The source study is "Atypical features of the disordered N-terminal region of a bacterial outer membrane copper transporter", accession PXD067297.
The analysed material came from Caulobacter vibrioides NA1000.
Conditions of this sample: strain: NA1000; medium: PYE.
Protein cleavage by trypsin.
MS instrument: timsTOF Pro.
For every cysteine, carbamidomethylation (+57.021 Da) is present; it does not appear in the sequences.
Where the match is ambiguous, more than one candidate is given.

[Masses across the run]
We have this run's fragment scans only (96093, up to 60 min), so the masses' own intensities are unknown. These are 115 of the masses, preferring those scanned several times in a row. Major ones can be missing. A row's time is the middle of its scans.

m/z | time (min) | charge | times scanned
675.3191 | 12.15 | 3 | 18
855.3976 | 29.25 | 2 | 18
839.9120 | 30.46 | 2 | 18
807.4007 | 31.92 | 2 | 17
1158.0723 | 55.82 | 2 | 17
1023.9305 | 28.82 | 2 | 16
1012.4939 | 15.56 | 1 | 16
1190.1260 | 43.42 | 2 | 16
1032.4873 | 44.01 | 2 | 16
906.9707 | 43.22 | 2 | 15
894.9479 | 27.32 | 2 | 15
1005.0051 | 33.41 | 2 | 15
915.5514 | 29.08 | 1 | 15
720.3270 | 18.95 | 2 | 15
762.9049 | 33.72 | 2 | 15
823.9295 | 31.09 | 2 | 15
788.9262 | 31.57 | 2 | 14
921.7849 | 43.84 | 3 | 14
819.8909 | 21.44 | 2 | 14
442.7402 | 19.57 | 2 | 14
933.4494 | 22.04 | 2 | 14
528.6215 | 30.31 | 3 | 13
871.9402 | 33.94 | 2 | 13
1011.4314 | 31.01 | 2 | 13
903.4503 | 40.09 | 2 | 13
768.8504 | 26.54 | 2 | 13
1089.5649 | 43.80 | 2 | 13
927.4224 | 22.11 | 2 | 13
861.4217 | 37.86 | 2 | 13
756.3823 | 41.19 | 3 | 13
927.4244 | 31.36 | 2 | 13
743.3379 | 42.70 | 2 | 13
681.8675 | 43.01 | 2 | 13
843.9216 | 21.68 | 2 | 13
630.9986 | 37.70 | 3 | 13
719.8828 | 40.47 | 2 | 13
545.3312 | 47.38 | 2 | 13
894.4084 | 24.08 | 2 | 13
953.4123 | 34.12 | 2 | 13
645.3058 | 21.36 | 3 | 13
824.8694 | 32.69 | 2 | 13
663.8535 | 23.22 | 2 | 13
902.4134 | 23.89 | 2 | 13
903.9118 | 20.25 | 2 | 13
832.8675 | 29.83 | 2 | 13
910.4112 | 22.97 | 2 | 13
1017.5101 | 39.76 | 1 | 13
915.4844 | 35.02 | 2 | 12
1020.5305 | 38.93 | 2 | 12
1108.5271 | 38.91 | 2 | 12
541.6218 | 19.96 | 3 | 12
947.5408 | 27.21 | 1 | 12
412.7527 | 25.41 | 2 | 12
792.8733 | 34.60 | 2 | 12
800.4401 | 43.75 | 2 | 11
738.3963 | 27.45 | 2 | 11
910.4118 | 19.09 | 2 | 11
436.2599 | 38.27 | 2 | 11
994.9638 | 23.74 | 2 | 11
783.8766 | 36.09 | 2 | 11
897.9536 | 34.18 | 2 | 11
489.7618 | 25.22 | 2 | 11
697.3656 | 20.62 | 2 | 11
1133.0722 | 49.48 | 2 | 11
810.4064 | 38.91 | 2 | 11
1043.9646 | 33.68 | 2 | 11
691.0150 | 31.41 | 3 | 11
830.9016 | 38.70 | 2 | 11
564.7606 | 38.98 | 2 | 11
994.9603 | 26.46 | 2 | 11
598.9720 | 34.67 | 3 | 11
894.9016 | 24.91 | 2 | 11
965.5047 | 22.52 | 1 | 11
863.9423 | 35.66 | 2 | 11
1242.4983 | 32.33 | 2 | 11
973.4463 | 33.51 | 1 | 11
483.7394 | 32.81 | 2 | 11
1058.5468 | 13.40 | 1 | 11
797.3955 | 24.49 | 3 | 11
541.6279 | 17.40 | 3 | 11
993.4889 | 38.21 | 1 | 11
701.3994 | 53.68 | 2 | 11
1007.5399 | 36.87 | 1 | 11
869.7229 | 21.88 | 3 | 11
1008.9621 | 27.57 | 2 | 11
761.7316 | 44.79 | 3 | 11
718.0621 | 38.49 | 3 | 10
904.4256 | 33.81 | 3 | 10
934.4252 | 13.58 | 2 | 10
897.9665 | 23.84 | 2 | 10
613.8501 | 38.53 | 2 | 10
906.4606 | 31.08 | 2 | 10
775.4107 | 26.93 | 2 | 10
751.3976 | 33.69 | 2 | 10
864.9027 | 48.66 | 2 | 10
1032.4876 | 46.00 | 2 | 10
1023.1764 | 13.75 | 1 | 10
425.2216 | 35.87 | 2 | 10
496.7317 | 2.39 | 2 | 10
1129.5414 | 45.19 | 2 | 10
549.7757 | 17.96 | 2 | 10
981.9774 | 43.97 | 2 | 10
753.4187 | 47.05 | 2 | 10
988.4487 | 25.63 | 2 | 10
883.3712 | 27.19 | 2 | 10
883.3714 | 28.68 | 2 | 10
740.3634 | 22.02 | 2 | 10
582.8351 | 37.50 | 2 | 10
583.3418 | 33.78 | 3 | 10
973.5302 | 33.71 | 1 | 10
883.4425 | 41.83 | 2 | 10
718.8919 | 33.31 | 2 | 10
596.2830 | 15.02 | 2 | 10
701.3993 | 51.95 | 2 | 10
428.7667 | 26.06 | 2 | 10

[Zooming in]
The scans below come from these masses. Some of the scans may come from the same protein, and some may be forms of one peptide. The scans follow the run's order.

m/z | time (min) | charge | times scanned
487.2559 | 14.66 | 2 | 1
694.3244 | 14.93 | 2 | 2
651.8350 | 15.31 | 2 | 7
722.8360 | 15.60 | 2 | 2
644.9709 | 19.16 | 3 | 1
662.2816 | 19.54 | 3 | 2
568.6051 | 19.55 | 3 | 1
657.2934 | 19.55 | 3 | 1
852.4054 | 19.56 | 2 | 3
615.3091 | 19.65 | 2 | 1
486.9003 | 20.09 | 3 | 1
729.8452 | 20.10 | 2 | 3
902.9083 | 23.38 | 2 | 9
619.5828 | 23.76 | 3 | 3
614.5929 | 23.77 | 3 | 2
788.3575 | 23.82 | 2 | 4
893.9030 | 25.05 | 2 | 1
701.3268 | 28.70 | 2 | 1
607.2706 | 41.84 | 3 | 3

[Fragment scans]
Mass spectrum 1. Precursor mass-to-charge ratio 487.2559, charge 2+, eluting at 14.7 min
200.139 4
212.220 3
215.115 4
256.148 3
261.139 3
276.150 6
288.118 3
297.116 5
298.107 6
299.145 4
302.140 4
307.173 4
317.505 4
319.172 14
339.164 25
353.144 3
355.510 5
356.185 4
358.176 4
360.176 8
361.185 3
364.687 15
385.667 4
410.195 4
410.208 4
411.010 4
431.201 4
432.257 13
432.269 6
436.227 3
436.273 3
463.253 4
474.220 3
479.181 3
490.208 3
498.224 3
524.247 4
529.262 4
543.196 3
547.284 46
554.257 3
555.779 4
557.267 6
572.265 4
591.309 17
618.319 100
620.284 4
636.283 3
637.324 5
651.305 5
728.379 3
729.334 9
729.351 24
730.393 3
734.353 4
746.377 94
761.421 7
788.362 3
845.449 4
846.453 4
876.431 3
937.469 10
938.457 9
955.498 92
Interpreted peaks: 319.172 y_3; 432.257 y_4; 547.284 y_5; 618.319 y_6; 746.377 y_7; 845.449 y_8; 215.115 y_2-NH3; 729.351 y_7-NH3; 364.687 y_7-H2O 2+; 339.164 b_3-NH3; 410.208 b_4-NH3; 524.247 b_5-H2O; 637.324 b_6-H2O; 200.139 a_2; 846.453 y_8 iso1
Potential peptides:
1. QVQADLSGR	very strong

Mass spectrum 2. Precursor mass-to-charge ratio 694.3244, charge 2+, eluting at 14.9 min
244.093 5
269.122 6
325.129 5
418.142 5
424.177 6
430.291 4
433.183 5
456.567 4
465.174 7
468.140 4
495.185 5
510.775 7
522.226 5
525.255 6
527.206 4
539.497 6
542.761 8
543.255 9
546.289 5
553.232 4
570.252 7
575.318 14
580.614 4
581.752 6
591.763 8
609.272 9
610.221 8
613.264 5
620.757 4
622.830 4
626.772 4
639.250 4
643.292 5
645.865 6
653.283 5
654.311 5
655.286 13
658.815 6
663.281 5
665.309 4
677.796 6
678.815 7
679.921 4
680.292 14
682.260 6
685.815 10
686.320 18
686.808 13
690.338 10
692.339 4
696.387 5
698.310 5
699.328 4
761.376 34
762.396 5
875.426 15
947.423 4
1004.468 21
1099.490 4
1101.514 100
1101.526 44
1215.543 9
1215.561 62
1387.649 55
Interpreted peaks: 575.318 y_5; 690.338 y_6; 761.376 y_7; 875.426 y_8; 1004.468 y_9; 1101.514 y_10; 1215.561 y_11; 658.815 y_12 2+; 698.310 b_7; 269.122 b_3-H2O; 609.272 b_6-H2O; 680.292 b_7-H2O; 685.815 prec-NH3 2+; 1387.649 prec; 244.093 EN internal; 527.206 PENAD internal
Potential peptides:
1. ATNPENADEGTIR	very strong

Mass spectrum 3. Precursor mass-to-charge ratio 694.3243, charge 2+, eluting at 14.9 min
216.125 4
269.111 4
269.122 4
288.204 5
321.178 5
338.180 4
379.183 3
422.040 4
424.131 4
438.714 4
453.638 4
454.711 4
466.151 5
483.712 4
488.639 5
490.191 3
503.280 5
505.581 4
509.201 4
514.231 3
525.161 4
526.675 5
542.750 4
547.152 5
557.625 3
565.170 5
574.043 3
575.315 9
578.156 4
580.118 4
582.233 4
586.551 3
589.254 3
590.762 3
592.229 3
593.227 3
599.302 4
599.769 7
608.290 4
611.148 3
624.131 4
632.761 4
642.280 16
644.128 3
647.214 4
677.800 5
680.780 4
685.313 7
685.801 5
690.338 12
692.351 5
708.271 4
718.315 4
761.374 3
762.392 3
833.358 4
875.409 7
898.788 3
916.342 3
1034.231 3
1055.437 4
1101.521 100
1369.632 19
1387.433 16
The same precursor as scan 2 and at about the same time. Shared peaks include scan 2's y_5, y_6, y_7, y_8 and y_10.
Interpreted peaks: 288.204 y_2; 575.315 y_5; 690.338 y_6; 761.374 y_7; 875.409 y_8; 1101.521 y_10; 608.290 y_11 2+; 542.750 y_10-NH3 2+; 599.769 y_11-NH3 2+; 269.122 b_3-H2O; 685.313 prec-H2O 2+; 685.801 prec-NH3 2+
Potential peptides:
1. ATNPENADEGTIR	very strong

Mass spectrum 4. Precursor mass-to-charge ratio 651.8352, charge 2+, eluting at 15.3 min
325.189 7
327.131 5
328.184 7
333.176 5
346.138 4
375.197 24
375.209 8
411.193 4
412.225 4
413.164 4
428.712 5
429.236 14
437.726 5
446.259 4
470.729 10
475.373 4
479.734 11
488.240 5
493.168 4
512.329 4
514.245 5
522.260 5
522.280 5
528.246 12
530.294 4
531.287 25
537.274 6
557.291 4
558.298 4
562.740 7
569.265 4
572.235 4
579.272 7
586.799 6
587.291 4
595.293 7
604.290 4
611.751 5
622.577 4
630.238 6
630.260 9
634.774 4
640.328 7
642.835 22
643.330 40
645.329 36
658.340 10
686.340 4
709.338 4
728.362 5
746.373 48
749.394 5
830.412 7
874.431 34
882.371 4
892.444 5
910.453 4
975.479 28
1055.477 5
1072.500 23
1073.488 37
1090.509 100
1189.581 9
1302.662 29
Interpreted peaks: 375.197 y_3; 531.287 y_5; 645.329 y_6; 746.373 y_7; 874.431 y_8; 437.726 y_8 2+; 975.479 y_9; 488.240 y_9 2+; 1090.509 y_10; 1189.581 y_11; 595.293 y_11 2+; 328.184 b_3; 429.236 b_4; 557.291 b_5; 658.340 b_6; 728.362 y_7-H2O; 428.712 y_8-H2O 2+; 479.734 y_9-NH3 2+; 1072.500 y_10-H2O; 1073.488 y_10-NH3; 640.328 b_6-H2O; 910.453 b_9-H2O; 642.835 prec-H2O 2+; 643.330 prec-NH3 2+; 1302.662 prec
Potential peptides:
1. IVDTQTNGVAER	very strong

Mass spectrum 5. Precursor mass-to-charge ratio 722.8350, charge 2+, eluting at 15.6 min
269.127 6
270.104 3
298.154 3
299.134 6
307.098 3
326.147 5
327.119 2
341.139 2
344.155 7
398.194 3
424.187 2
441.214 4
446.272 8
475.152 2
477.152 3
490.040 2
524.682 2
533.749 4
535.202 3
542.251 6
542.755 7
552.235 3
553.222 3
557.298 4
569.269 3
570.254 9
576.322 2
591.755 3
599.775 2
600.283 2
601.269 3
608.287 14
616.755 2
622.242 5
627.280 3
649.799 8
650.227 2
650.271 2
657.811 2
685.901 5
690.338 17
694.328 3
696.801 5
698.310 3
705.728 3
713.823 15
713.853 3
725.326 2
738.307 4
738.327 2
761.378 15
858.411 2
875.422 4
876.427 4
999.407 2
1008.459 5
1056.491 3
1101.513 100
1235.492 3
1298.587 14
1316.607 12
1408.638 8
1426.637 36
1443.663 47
Compared with scan 2, the neutral mass is about 57.02 Da heavier. The peaks in common include scan 2's y_6, y_7, y_8 and y_10.
Interpreted peaks: 446.272 y_4; 690.338 y_6; 761.378 y_7; 875.422 y_8; 1101.513 y_10; 608.287 y_11 2+; 1316.607 y_12; 694.328 y_13 2+; 344.155 b_4; 441.214 b_5; 570.254 b_6; 999.407 b_10; 557.298 y_5-H2O; 858.411 y_8-NH3; 542.251 y_10-H2O 2+; 542.755 y_10-NH3 2+; 599.775 y_11-NH3 2+; 1298.587 y_12-H2O; 649.799 y_12-H2O 2+; 326.147 b_4-H2O; 424.187 b_5-NH3; 552.235 b_6-H2O; 553.222 b_6-NH3; 738.307 b_8-NH3; 713.823 prec-H2O 2+; 876.427 y_8 iso1
Potential peptides:
1. GATNPENADEGTIR	very strong

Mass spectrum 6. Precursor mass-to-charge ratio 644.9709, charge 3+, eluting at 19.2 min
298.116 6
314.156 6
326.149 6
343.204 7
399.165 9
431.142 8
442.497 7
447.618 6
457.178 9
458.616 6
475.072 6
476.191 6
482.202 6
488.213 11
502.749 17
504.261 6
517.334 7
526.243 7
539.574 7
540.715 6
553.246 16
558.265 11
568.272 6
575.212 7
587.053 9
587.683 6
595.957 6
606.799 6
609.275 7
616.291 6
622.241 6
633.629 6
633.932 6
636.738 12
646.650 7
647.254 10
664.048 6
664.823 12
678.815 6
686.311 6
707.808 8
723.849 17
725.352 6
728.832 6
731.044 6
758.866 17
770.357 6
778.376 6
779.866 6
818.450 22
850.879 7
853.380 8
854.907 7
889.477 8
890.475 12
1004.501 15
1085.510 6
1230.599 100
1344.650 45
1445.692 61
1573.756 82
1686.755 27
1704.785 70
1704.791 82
Interpreted peaks: 818.450 y_7; 889.477 y_8; 1004.501 y_9; 502.749 y_9 2+; 1230.599 y_11; 1344.650 y_12; 1445.692 y_13; 758.866 y_14 2+; 1573.756 y_15; 1704.785 y_16; 488.213 b_5; 343.204 y_6-H2O 2+; 558.265 y_10-H2O 2+; 606.799 y_11-H2O 2+; 778.376 y_15-H2O 2+; 1686.755 y_16-H2O; 399.165 b_4-H2O; 431.142 EN[+0.9840]AD internal
Potential peptides:
1. EVMGATNPEN[+0.9840]ADEGTIRK	very strong

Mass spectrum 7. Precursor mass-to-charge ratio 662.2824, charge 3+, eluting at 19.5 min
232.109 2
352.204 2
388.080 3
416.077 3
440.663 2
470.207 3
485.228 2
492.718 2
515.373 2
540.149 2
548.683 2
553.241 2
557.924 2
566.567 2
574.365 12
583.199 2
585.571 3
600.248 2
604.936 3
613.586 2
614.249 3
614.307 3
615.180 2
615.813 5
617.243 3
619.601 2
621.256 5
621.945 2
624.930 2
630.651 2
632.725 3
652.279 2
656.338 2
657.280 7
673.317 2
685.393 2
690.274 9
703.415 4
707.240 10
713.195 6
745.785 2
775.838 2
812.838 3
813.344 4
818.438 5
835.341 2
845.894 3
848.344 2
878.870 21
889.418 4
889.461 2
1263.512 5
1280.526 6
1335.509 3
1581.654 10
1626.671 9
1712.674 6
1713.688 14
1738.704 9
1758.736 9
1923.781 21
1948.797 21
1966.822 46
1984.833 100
Interpreted peaks: 574.365 y_5; 703.415 y_6; 352.204 y_6 2+; 818.438 y_7; 889.461 y_8; 813.344 y_15 2+; 878.870 y_16 2+; 685.393 y_6-H2O; 690.274 y_12-NH3 2+; 775.838 y_14-H2O 2+; 1738.704 y_16-H2O; 470.207 b_5-H2O; 1984.833 prec
Potential peptides:
1. EVMGATNPENADEGTIRK, carrying an iron(III) ion in place of three protons (+52.911 Da) at an undetermined site	weak

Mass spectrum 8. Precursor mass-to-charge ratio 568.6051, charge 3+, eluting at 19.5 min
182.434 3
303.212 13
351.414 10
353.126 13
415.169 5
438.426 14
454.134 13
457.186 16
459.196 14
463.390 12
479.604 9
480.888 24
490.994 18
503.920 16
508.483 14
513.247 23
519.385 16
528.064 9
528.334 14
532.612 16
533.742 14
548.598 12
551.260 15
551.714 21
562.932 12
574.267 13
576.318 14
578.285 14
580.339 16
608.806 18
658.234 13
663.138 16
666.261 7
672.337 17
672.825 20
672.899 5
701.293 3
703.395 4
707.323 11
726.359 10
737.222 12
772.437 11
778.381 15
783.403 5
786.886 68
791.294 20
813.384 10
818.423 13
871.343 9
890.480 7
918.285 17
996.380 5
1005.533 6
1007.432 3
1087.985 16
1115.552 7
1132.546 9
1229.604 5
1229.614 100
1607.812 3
Interpreted peaks: 303.212 y_2; 818.423 y_7; 1132.546 y_10; 1229.614 y_11; 672.337 y_12 2+; 786.886 y_15 2+; 701.293 b_7; 1115.552 y_10-NH3; 778.381 y_15-NH3 2+; 457.186 b_5-H2O; 562.932 prec-NH3 3+
Potential peptides:
1. MGATNPENADEGTIRK	strong

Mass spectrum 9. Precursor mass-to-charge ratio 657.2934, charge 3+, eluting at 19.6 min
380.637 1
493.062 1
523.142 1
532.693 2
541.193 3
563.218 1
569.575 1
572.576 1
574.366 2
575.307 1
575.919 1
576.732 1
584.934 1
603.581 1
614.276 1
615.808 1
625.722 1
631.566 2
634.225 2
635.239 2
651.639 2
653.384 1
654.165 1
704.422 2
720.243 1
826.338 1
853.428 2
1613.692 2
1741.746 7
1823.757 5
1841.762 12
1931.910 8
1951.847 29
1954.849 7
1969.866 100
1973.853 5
Interpreted peaks: 574.366 y_5; 1741.746 y_16; 614.276 y_17 3+; 1823.757 b_17; 1969.866 prec
Potential peptides:
1. EVMGATNPENADEGTIRK + a potassium ion in place of a proton (+37.956 Da) (site open)	weak

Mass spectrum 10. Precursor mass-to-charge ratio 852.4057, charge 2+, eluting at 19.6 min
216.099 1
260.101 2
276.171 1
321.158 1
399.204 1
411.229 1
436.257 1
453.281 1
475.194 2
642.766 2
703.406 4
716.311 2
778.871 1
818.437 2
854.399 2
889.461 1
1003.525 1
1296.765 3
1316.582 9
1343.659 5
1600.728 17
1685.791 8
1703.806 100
Interpreted peaks: 703.406 y_6; 818.437 y_7; 889.461 y_8; 1003.525 y_9; 1343.659 y_12; 260.101 b_3; 475.194 b_5
Potential peptides:
1. MGATNPENADEGTIRK	strong

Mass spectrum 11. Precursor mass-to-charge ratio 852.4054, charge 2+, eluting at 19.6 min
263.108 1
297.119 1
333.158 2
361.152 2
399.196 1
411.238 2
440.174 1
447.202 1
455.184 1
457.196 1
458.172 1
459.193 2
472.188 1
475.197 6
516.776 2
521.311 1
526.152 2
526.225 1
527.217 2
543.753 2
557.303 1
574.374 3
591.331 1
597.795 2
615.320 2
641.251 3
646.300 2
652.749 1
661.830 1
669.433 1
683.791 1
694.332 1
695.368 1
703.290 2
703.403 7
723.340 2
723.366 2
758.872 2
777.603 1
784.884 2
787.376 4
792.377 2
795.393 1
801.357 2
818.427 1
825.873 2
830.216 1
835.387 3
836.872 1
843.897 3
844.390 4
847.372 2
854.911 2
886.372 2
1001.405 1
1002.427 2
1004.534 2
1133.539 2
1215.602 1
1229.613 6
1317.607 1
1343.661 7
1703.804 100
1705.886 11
Same precursor as scan 10 and at about the same time. Recurring here: that scan's b_5, y_6, y_7 and y_12.
Interpreted peaks: 574.374 y_5; 703.403 y_6; 818.427 y_7; 1229.613 y_11; 615.320 y_11 2+; 1343.661 y_12; 361.152 b_4; 475.197 b_5; 886.372 b_9; 1001.405 b_10; 458.172 b_5-NH3; 333.158 a_4; 447.202 a_5; 843.897 prec-NH3 2+; 1703.804 prec
Potential peptides:
1. MGATNPENADEGTIRK	moderate

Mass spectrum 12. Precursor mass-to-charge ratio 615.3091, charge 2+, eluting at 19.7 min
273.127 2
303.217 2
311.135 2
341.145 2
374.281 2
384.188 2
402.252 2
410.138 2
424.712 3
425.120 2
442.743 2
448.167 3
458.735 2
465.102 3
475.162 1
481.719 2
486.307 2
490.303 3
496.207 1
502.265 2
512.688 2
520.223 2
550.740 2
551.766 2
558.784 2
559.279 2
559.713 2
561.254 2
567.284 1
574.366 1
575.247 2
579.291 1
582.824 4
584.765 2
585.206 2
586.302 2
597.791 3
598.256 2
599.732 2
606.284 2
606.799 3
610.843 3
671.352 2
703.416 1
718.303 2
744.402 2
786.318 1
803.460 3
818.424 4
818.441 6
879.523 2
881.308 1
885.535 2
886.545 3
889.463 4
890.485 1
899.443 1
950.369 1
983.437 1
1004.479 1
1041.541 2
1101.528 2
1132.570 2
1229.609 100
Relative to scan 8, the neutral mass is about 474.19 Da lighter. Shared peaks include scan 8's y_2, y_7 and y_10.
Interpreted peaks: 303.217 y_2; 574.366 y_5; 703.416 y_6; 818.441 y_7; 889.463 y_8; 502.265 y_9 2+; 1132.570 y_10; 341.145 b_3; 606.799 prec-NH3 2+
Potential peptides:
1. PENADEGTIRK	strong

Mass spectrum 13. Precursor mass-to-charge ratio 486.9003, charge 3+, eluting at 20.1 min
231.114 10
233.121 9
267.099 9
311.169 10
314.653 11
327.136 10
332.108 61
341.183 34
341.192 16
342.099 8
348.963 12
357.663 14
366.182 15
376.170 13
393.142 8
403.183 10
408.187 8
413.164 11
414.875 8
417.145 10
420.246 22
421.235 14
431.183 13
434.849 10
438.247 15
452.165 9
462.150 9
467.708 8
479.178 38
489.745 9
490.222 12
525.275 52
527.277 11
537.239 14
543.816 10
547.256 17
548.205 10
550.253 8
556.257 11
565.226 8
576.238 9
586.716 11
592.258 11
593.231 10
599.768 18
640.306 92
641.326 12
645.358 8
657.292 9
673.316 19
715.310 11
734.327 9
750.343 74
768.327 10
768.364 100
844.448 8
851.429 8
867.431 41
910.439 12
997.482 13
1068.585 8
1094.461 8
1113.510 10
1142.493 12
Interpreted peaks: 341.192 y_3; 438.247 y_4; 525.275 y_5; 640.306 y_6; 768.364 y_7; 867.431 y_8; 556.257 y_10 2+; 599.768 y_11 2+; 673.316 y_12 2+; 592.258 b_5; 750.343 y_7-H2O; 376.170 y_7-NH3 2+; 489.745 y_9-H2O 2+; 490.222 y_9-NH3 2+; 1094.461 y_10-NH3; 547.256 y_10-H2O 2+; 332.108 SDE internal; 479.178 FSDE internal
Potential peptides:
1. LFSDEVQDSPHGK	very strong

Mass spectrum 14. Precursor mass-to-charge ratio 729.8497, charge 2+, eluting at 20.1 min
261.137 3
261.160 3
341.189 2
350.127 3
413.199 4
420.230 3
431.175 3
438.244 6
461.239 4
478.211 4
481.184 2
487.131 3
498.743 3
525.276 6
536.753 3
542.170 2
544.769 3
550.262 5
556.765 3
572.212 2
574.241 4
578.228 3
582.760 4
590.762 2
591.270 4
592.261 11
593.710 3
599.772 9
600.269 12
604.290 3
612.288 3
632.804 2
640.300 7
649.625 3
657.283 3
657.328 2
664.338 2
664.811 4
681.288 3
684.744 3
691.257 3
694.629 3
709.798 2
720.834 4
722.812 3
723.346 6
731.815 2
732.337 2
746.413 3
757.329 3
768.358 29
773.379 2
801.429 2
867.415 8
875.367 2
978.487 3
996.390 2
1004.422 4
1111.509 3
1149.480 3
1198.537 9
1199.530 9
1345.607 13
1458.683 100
Same neutral mass as scan 13, in a different charge state and at about the same time. The peaks in common include scan 13's b_5, y_3, y_4, y_5, y_6, y_7, y_8 and y_11 2+.
Interpreted peaks: 341.189 y_3; 438.244 y_4; 525.276 y_5; 640.300 y_6; 768.358 y_7; 867.415 y_8; 498.743 y_9 2+; 1111.509 y_10; 1198.537 y_11; 599.772 y_11 2+; 1345.607 y_12; 261.160 b_2; 592.261 b_5; 590.762 y_11-H2O 2+; 574.241 b_5-H2O; 1004.422 b_9-NH3; 720.834 prec-H2O 2+; 1458.683 prec; 431.175 SDEV internal; 600.269 y_11 2+ iso1; 1199.530 y_11 iso1
Potential peptides:
1. LFSDEVQDSPHGK	very strong

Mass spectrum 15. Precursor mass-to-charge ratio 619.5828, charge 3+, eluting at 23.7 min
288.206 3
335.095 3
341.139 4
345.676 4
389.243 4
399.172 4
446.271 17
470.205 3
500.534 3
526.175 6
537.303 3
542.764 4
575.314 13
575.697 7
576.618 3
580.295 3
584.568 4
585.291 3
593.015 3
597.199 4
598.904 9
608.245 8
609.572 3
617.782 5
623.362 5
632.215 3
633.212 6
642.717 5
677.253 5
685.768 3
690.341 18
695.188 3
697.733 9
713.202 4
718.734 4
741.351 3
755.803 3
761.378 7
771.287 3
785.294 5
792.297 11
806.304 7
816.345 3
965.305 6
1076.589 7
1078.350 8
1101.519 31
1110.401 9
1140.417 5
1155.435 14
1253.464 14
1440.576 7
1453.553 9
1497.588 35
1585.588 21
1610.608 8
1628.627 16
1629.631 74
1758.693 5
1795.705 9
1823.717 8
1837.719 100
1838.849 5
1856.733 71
Compared with scan 5, this peptide measures about 412.07 Da heavier. The peaks in common include that scan's y_4, y_6 and y_7.
Interpreted peaks: 288.206 y_2; 389.243 y_3; 446.271 y_4; 575.314 y_5; 690.341 y_6; 345.676 y_6 2+; 761.378 y_7; 1440.576 y_13; 1497.588 y_14; 1628.627 y_15; 1610.608 y_15-H2O; 806.304 y_15-NH3 2+; 399.172 b_4-H2O; 470.205 b_5-H2O; 965.305 b_9-NH3; 1078.350 b_10-H2O; 1856.733 prec
Potential peptides:
1. EVMGATNPENADEGTIR + an iron(III) ion in place of three protons (+52.911 Da) (site open)	strong

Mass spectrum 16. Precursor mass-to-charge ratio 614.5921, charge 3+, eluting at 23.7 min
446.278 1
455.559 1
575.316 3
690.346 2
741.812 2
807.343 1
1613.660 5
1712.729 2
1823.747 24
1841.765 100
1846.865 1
Interpreted peaks: 446.278 y_4; 575.316 y_5; 690.346 y_6; 741.812 y_14 2+; 1613.660 y_15; 807.343 y_15 2+; 1712.729 y_16; 1841.765 prec
Potential peptides:
1. EVMGATNPENADEGTIR with a calcium ion in place of two protons (+37.947 Da) (unlocalised)	weak

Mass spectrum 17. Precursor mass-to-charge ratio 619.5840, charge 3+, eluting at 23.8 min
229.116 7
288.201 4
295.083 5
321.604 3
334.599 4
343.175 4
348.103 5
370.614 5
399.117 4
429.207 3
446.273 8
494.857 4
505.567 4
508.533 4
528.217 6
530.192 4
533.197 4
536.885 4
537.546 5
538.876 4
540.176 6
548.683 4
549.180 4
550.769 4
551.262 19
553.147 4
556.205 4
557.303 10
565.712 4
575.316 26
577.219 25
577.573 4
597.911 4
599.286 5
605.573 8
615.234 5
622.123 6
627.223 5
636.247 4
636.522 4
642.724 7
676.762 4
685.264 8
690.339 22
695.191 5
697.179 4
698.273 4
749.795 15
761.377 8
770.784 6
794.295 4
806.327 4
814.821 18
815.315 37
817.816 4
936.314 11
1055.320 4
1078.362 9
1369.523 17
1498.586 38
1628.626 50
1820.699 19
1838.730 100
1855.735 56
Interpreted peaks: 288.201 y_2; 446.273 y_4; 575.316 y_5; 690.339 y_6; 761.377 y_7; 1369.523 y_12; 685.264 y_12 2+; 1628.626 y_15; 814.821 y_15 2+; 229.116 b_2; 557.303 y_5-H2O; 429.207 y_8-H2O 2+; 676.762 y_12-NH3 2+; 1078.362 b_10-H2O
Potential peptides:
1. EVMGATNPENADEGTIR and an iron(III) ion in place of three protons (+52.911 Da), position not fixed by the fragments	weak

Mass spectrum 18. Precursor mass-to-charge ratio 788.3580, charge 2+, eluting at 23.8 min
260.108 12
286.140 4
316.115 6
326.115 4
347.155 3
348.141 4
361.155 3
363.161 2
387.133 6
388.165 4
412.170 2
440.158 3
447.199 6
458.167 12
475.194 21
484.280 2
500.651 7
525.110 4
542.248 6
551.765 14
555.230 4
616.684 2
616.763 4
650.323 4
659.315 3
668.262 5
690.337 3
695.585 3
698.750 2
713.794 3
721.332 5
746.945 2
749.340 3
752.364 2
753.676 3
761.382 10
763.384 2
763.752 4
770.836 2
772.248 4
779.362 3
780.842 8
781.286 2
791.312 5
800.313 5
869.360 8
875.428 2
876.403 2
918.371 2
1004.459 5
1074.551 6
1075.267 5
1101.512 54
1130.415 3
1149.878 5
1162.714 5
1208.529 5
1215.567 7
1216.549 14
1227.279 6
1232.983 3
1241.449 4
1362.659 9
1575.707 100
Relative to scan 8, the neutral mass is about 128.09 Da lighter. Moved by the same mass: scan 8's y_7 to 690.337 (y_6 here), y_10 to 1004.459 (y_9 here), y_11 to 1101.512 (y_10 here).
Interpreted peaks: 690.337 y_6; 761.382 y_7; 875.428 y_8; 1004.459 y_9; 1101.512 y_10; 1215.567 y_11; 260.108 b_3; 361.155 b_4; 475.194 b_5; 542.248 y_10-H2O 2+; 458.167 b_5-NH3; 555.230 b_6-NH3; 869.360 b_9-NH3; 447.199 a_5; 779.362 prec-H2O 2+; 1575.707 prec; 316.115 ADE internal
Potential peptides:
1. MGATNPENADEGTIR	very strong

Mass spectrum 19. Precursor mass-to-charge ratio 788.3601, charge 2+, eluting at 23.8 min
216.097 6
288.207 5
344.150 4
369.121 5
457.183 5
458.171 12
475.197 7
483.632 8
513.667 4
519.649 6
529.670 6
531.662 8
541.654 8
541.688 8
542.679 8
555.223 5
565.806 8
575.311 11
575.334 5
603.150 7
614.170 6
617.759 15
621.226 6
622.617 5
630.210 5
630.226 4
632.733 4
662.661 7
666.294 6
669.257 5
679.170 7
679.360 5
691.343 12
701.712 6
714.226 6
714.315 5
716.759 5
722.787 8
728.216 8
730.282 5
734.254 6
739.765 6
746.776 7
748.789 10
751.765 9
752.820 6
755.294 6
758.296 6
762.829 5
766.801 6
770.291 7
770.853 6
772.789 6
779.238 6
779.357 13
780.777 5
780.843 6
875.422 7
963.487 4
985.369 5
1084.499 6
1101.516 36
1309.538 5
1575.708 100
Same precursor as scan 18 and at about the same time. The peaks in common include that scan's b_5, y_8 and y_10.
Interpreted peaks: 288.207 y_2; 575.311 y_5; 875.422 y_8; 1101.516 y_10; 475.197 b_5; 1084.499 y_10-NH3; 457.183 b_5-H2O; 458.171 b_5-NH3; 555.223 b_6-NH3; 779.357 prec-H2O 2+; 1575.708 prec
Potential peptides:
1. MGATNPENADEGTIR	moderate

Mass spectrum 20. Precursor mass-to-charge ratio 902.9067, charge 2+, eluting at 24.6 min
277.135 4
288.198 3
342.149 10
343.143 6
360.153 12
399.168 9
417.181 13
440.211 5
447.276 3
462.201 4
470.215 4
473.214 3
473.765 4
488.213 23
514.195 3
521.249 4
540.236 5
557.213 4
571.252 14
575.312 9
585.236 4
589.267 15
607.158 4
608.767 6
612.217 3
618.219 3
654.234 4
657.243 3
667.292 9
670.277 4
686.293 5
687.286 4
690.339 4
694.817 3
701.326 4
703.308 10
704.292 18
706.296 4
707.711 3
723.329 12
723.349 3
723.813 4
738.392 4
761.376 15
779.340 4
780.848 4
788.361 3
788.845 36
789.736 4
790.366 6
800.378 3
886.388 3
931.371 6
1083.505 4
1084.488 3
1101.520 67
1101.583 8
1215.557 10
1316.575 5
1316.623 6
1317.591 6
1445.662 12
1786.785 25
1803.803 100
Against scan 6, this peptide measures about 128.09 Da lighter. The peaks in common include scan 6's b_5. Shifted by that mass, divided by the ion's charge: that scan's y_8 to 761.376 (y_7 here), y_13 to 1317.591 (y_12 here), y_14 2+ to 694.817 (y_13 2+ here), y_15 to 1445.662 (y_14 here).
Interpreted peaks: 288.198 y_2; 575.312 y_5; 690.339 y_6; 761.376 y_7; 1101.520 y_10; 608.767 y_11 2+; 1317.591 y_12; 694.817 y_13 2+; 1445.662 y_14; 723.329 y_14 2+; 788.845 y_15 2+; 360.153 b_3; 417.181 b_4; 488.213 b_5; 589.267 b_6; 704.292 b_7; 1083.505 y_10-H2O; 1084.488 y_10-NH3; 342.149 b_3-H2O; 399.168 b_4-H2O; 470.215 b_5-H2O; 571.252 b_6-H2O; 686.293 b_7-H2O
Potential peptides:
1. EVMGATN[+0.9840]PENADEGTIR	very strong

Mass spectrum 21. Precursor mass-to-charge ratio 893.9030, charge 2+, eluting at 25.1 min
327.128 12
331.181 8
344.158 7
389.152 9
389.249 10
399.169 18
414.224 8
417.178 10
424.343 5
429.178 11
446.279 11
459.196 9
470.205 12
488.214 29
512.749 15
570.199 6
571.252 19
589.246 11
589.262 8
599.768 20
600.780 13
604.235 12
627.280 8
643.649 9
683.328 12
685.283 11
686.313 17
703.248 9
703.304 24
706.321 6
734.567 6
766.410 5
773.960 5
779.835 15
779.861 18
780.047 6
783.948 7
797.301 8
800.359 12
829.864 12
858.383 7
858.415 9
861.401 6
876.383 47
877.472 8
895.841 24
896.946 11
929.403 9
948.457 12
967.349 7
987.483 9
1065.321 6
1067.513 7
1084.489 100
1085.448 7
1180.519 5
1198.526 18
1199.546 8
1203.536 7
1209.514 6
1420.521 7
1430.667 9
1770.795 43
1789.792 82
Compared with scan 20, this peptide measures about 18.01 Da lighter. The peaks in common include scan 20's b_4, b_5 and b_6. Shifted by that mass, divided by the ion's charge: scan 20's y_11 2+ to 599.768, y_15 2+ to 779.835.
Interpreted peaks: 389.249 y_3; 858.383 y_8; 1084.489 y_10; 1198.526 y_11; 599.768 y_11 2+; 779.835 y_15 2+; 417.178 b_4; 488.214 b_5; 589.262 b_6; 703.304 b_7; 800.359 b_8; 929.403 b_9; 1180.519 y_11-H2O; 399.169 b_4-H2O; 470.205 b_5-H2O; 571.252 b_6-H2O
Potential peptides:
1. EVMGATNPEN[-17.0265]ADEGTIR	moderate

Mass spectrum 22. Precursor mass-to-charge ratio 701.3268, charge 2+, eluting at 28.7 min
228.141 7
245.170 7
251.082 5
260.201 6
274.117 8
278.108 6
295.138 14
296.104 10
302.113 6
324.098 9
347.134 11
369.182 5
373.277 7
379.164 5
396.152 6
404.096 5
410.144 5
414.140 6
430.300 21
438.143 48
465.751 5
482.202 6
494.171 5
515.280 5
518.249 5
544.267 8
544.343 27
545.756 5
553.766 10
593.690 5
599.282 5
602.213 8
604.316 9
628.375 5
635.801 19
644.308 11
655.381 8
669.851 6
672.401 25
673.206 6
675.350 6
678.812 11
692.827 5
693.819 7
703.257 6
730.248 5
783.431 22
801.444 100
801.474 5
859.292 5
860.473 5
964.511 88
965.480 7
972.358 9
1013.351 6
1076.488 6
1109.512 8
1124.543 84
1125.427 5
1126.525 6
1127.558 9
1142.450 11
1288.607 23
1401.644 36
Interpreted peaks: 260.201 y_2; 373.277 y_3; 430.300 y_4; 544.343 y_5; 672.401 y_6; 801.444 y_7; 964.511 y_8; 1124.543 y_9; 644.308 y_10 2+; 278.108 b_3; 438.143 b_4; 730.248 b_6; 972.358 b_8; 1142.450 b_10; 655.381 y_6-NH3; 783.431 y_7-H2O; 553.766 y_9-H2O 2+; 635.801 y_10-NH3 2+; 1125.427 b_10-NH3; 692.827 prec-NH3 2+; 1401.644 prec; 296.104 YC-CO internal; 324.098 YC internal
Potential peptides:
1. GGYCYEQNGLLK	very strong

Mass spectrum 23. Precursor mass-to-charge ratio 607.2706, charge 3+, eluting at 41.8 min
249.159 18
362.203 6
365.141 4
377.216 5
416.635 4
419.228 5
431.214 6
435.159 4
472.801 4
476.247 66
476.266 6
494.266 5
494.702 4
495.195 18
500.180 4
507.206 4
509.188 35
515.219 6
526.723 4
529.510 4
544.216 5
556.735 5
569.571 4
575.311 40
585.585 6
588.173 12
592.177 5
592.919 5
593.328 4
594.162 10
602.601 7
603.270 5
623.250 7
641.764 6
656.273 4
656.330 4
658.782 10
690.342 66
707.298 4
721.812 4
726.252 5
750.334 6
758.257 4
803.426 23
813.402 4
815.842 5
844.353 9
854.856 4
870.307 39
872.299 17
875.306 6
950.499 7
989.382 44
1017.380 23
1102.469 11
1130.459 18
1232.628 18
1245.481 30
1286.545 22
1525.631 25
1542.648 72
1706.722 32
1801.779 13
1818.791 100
Relative to scan 2, this peptide measures about 432.16 Da heavier. Recurring here: scan 2's y_5 and y_6. Shifted by that mass: that scan's b_7 to 1130.459 (b_11 here).
Interpreted peaks: 575.311 y_5; 690.342 y_6; 1130.459 b_11; 1245.481 b_12
Potential peptides:
1. EVM[+15.9949]GATNPENADEGTIR	weak

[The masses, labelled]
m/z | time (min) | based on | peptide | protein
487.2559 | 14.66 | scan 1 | QVQADLSGR | Arylamine N-acetyltransferase (A0A0H3C732)
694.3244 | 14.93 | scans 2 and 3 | ATNPENADEGTIR | ndk
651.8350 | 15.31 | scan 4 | IVDTQTNGVAER | Arylamine N-acetyltransferase (A0A0H3C732)
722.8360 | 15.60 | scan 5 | GATNPENADEGTIR | ndk
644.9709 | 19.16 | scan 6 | EVMGATNPEN[+0.9840]ADEGTIRK | ndk
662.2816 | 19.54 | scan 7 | EVMGATNPENADEGTIRK plus an iron(III) ion in place of three protons (+52.911 Da), site not determined (only a guess) | ndk, if the peptide is right
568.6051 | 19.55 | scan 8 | MGATNPENADEGTIRK | ndk
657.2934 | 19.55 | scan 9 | EVMGATNPENADEGTIRK + a potassium ion in place of a proton (+37.956 Da) (site open) (only a guess) | ndk, if the peptide is right
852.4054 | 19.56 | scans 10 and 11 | MGATNPENADEGTIRK | ndk
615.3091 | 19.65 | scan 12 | PENADEGTIRK | ndk
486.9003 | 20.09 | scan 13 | LFSDEVQDSPHGK | Arylamine N-acetyltransferase (A0A0H3C732)
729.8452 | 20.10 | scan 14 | LFSDEVQDSPHGK | Arylamine N-acetyltransferase (A0A0H3C732)
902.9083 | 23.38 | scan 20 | EVMGATN[+0.9840]PENADEGTIR | ndk
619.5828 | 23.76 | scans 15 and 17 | EVMGATNPENADEGTIR + an iron(III) ion in place of three protons (+52.911 Da) (site open) | ndk
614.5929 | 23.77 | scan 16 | EVMGATNPENADEGTIR plus a calcium ion in place of two protons (+37.947 Da), site not determined (only a guess) | ndk, if the peptide is right
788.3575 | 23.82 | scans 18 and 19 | MGATNPENADEGTIR | ndk
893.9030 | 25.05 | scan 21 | EVMGATNPEN[-17.0265]ADEGTIR (uncertain) | ndk, if the peptide is right
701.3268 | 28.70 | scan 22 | GGYCYEQNGLLK | Arylamine N-acetyltransferase (A0A0H3C732)
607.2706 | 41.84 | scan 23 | EVM[+15.9949]GATNPENADEGTIR (uncertain) | ndk, if the peptide is right

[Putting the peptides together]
- Scans 1, 4, 13, 14 and 22: 4 peptides of Arylamine N-acetyltransferase (CCNA_01634, A0A0H3C732). These scans cover residues 72-83, 144-156 and 159-179 of its 283 residues.
- Scans 2, 3, 5, 6, 8, 10, 12, 15, 18 and 20: 7 peptides of Nucleoside diphosphate kinase (ndk, B8GW43). These scans cover residues 87-104 of its 139 residues. Scans 7, 9, 11, 16, 17, 19, 21 and 23 may belong here too.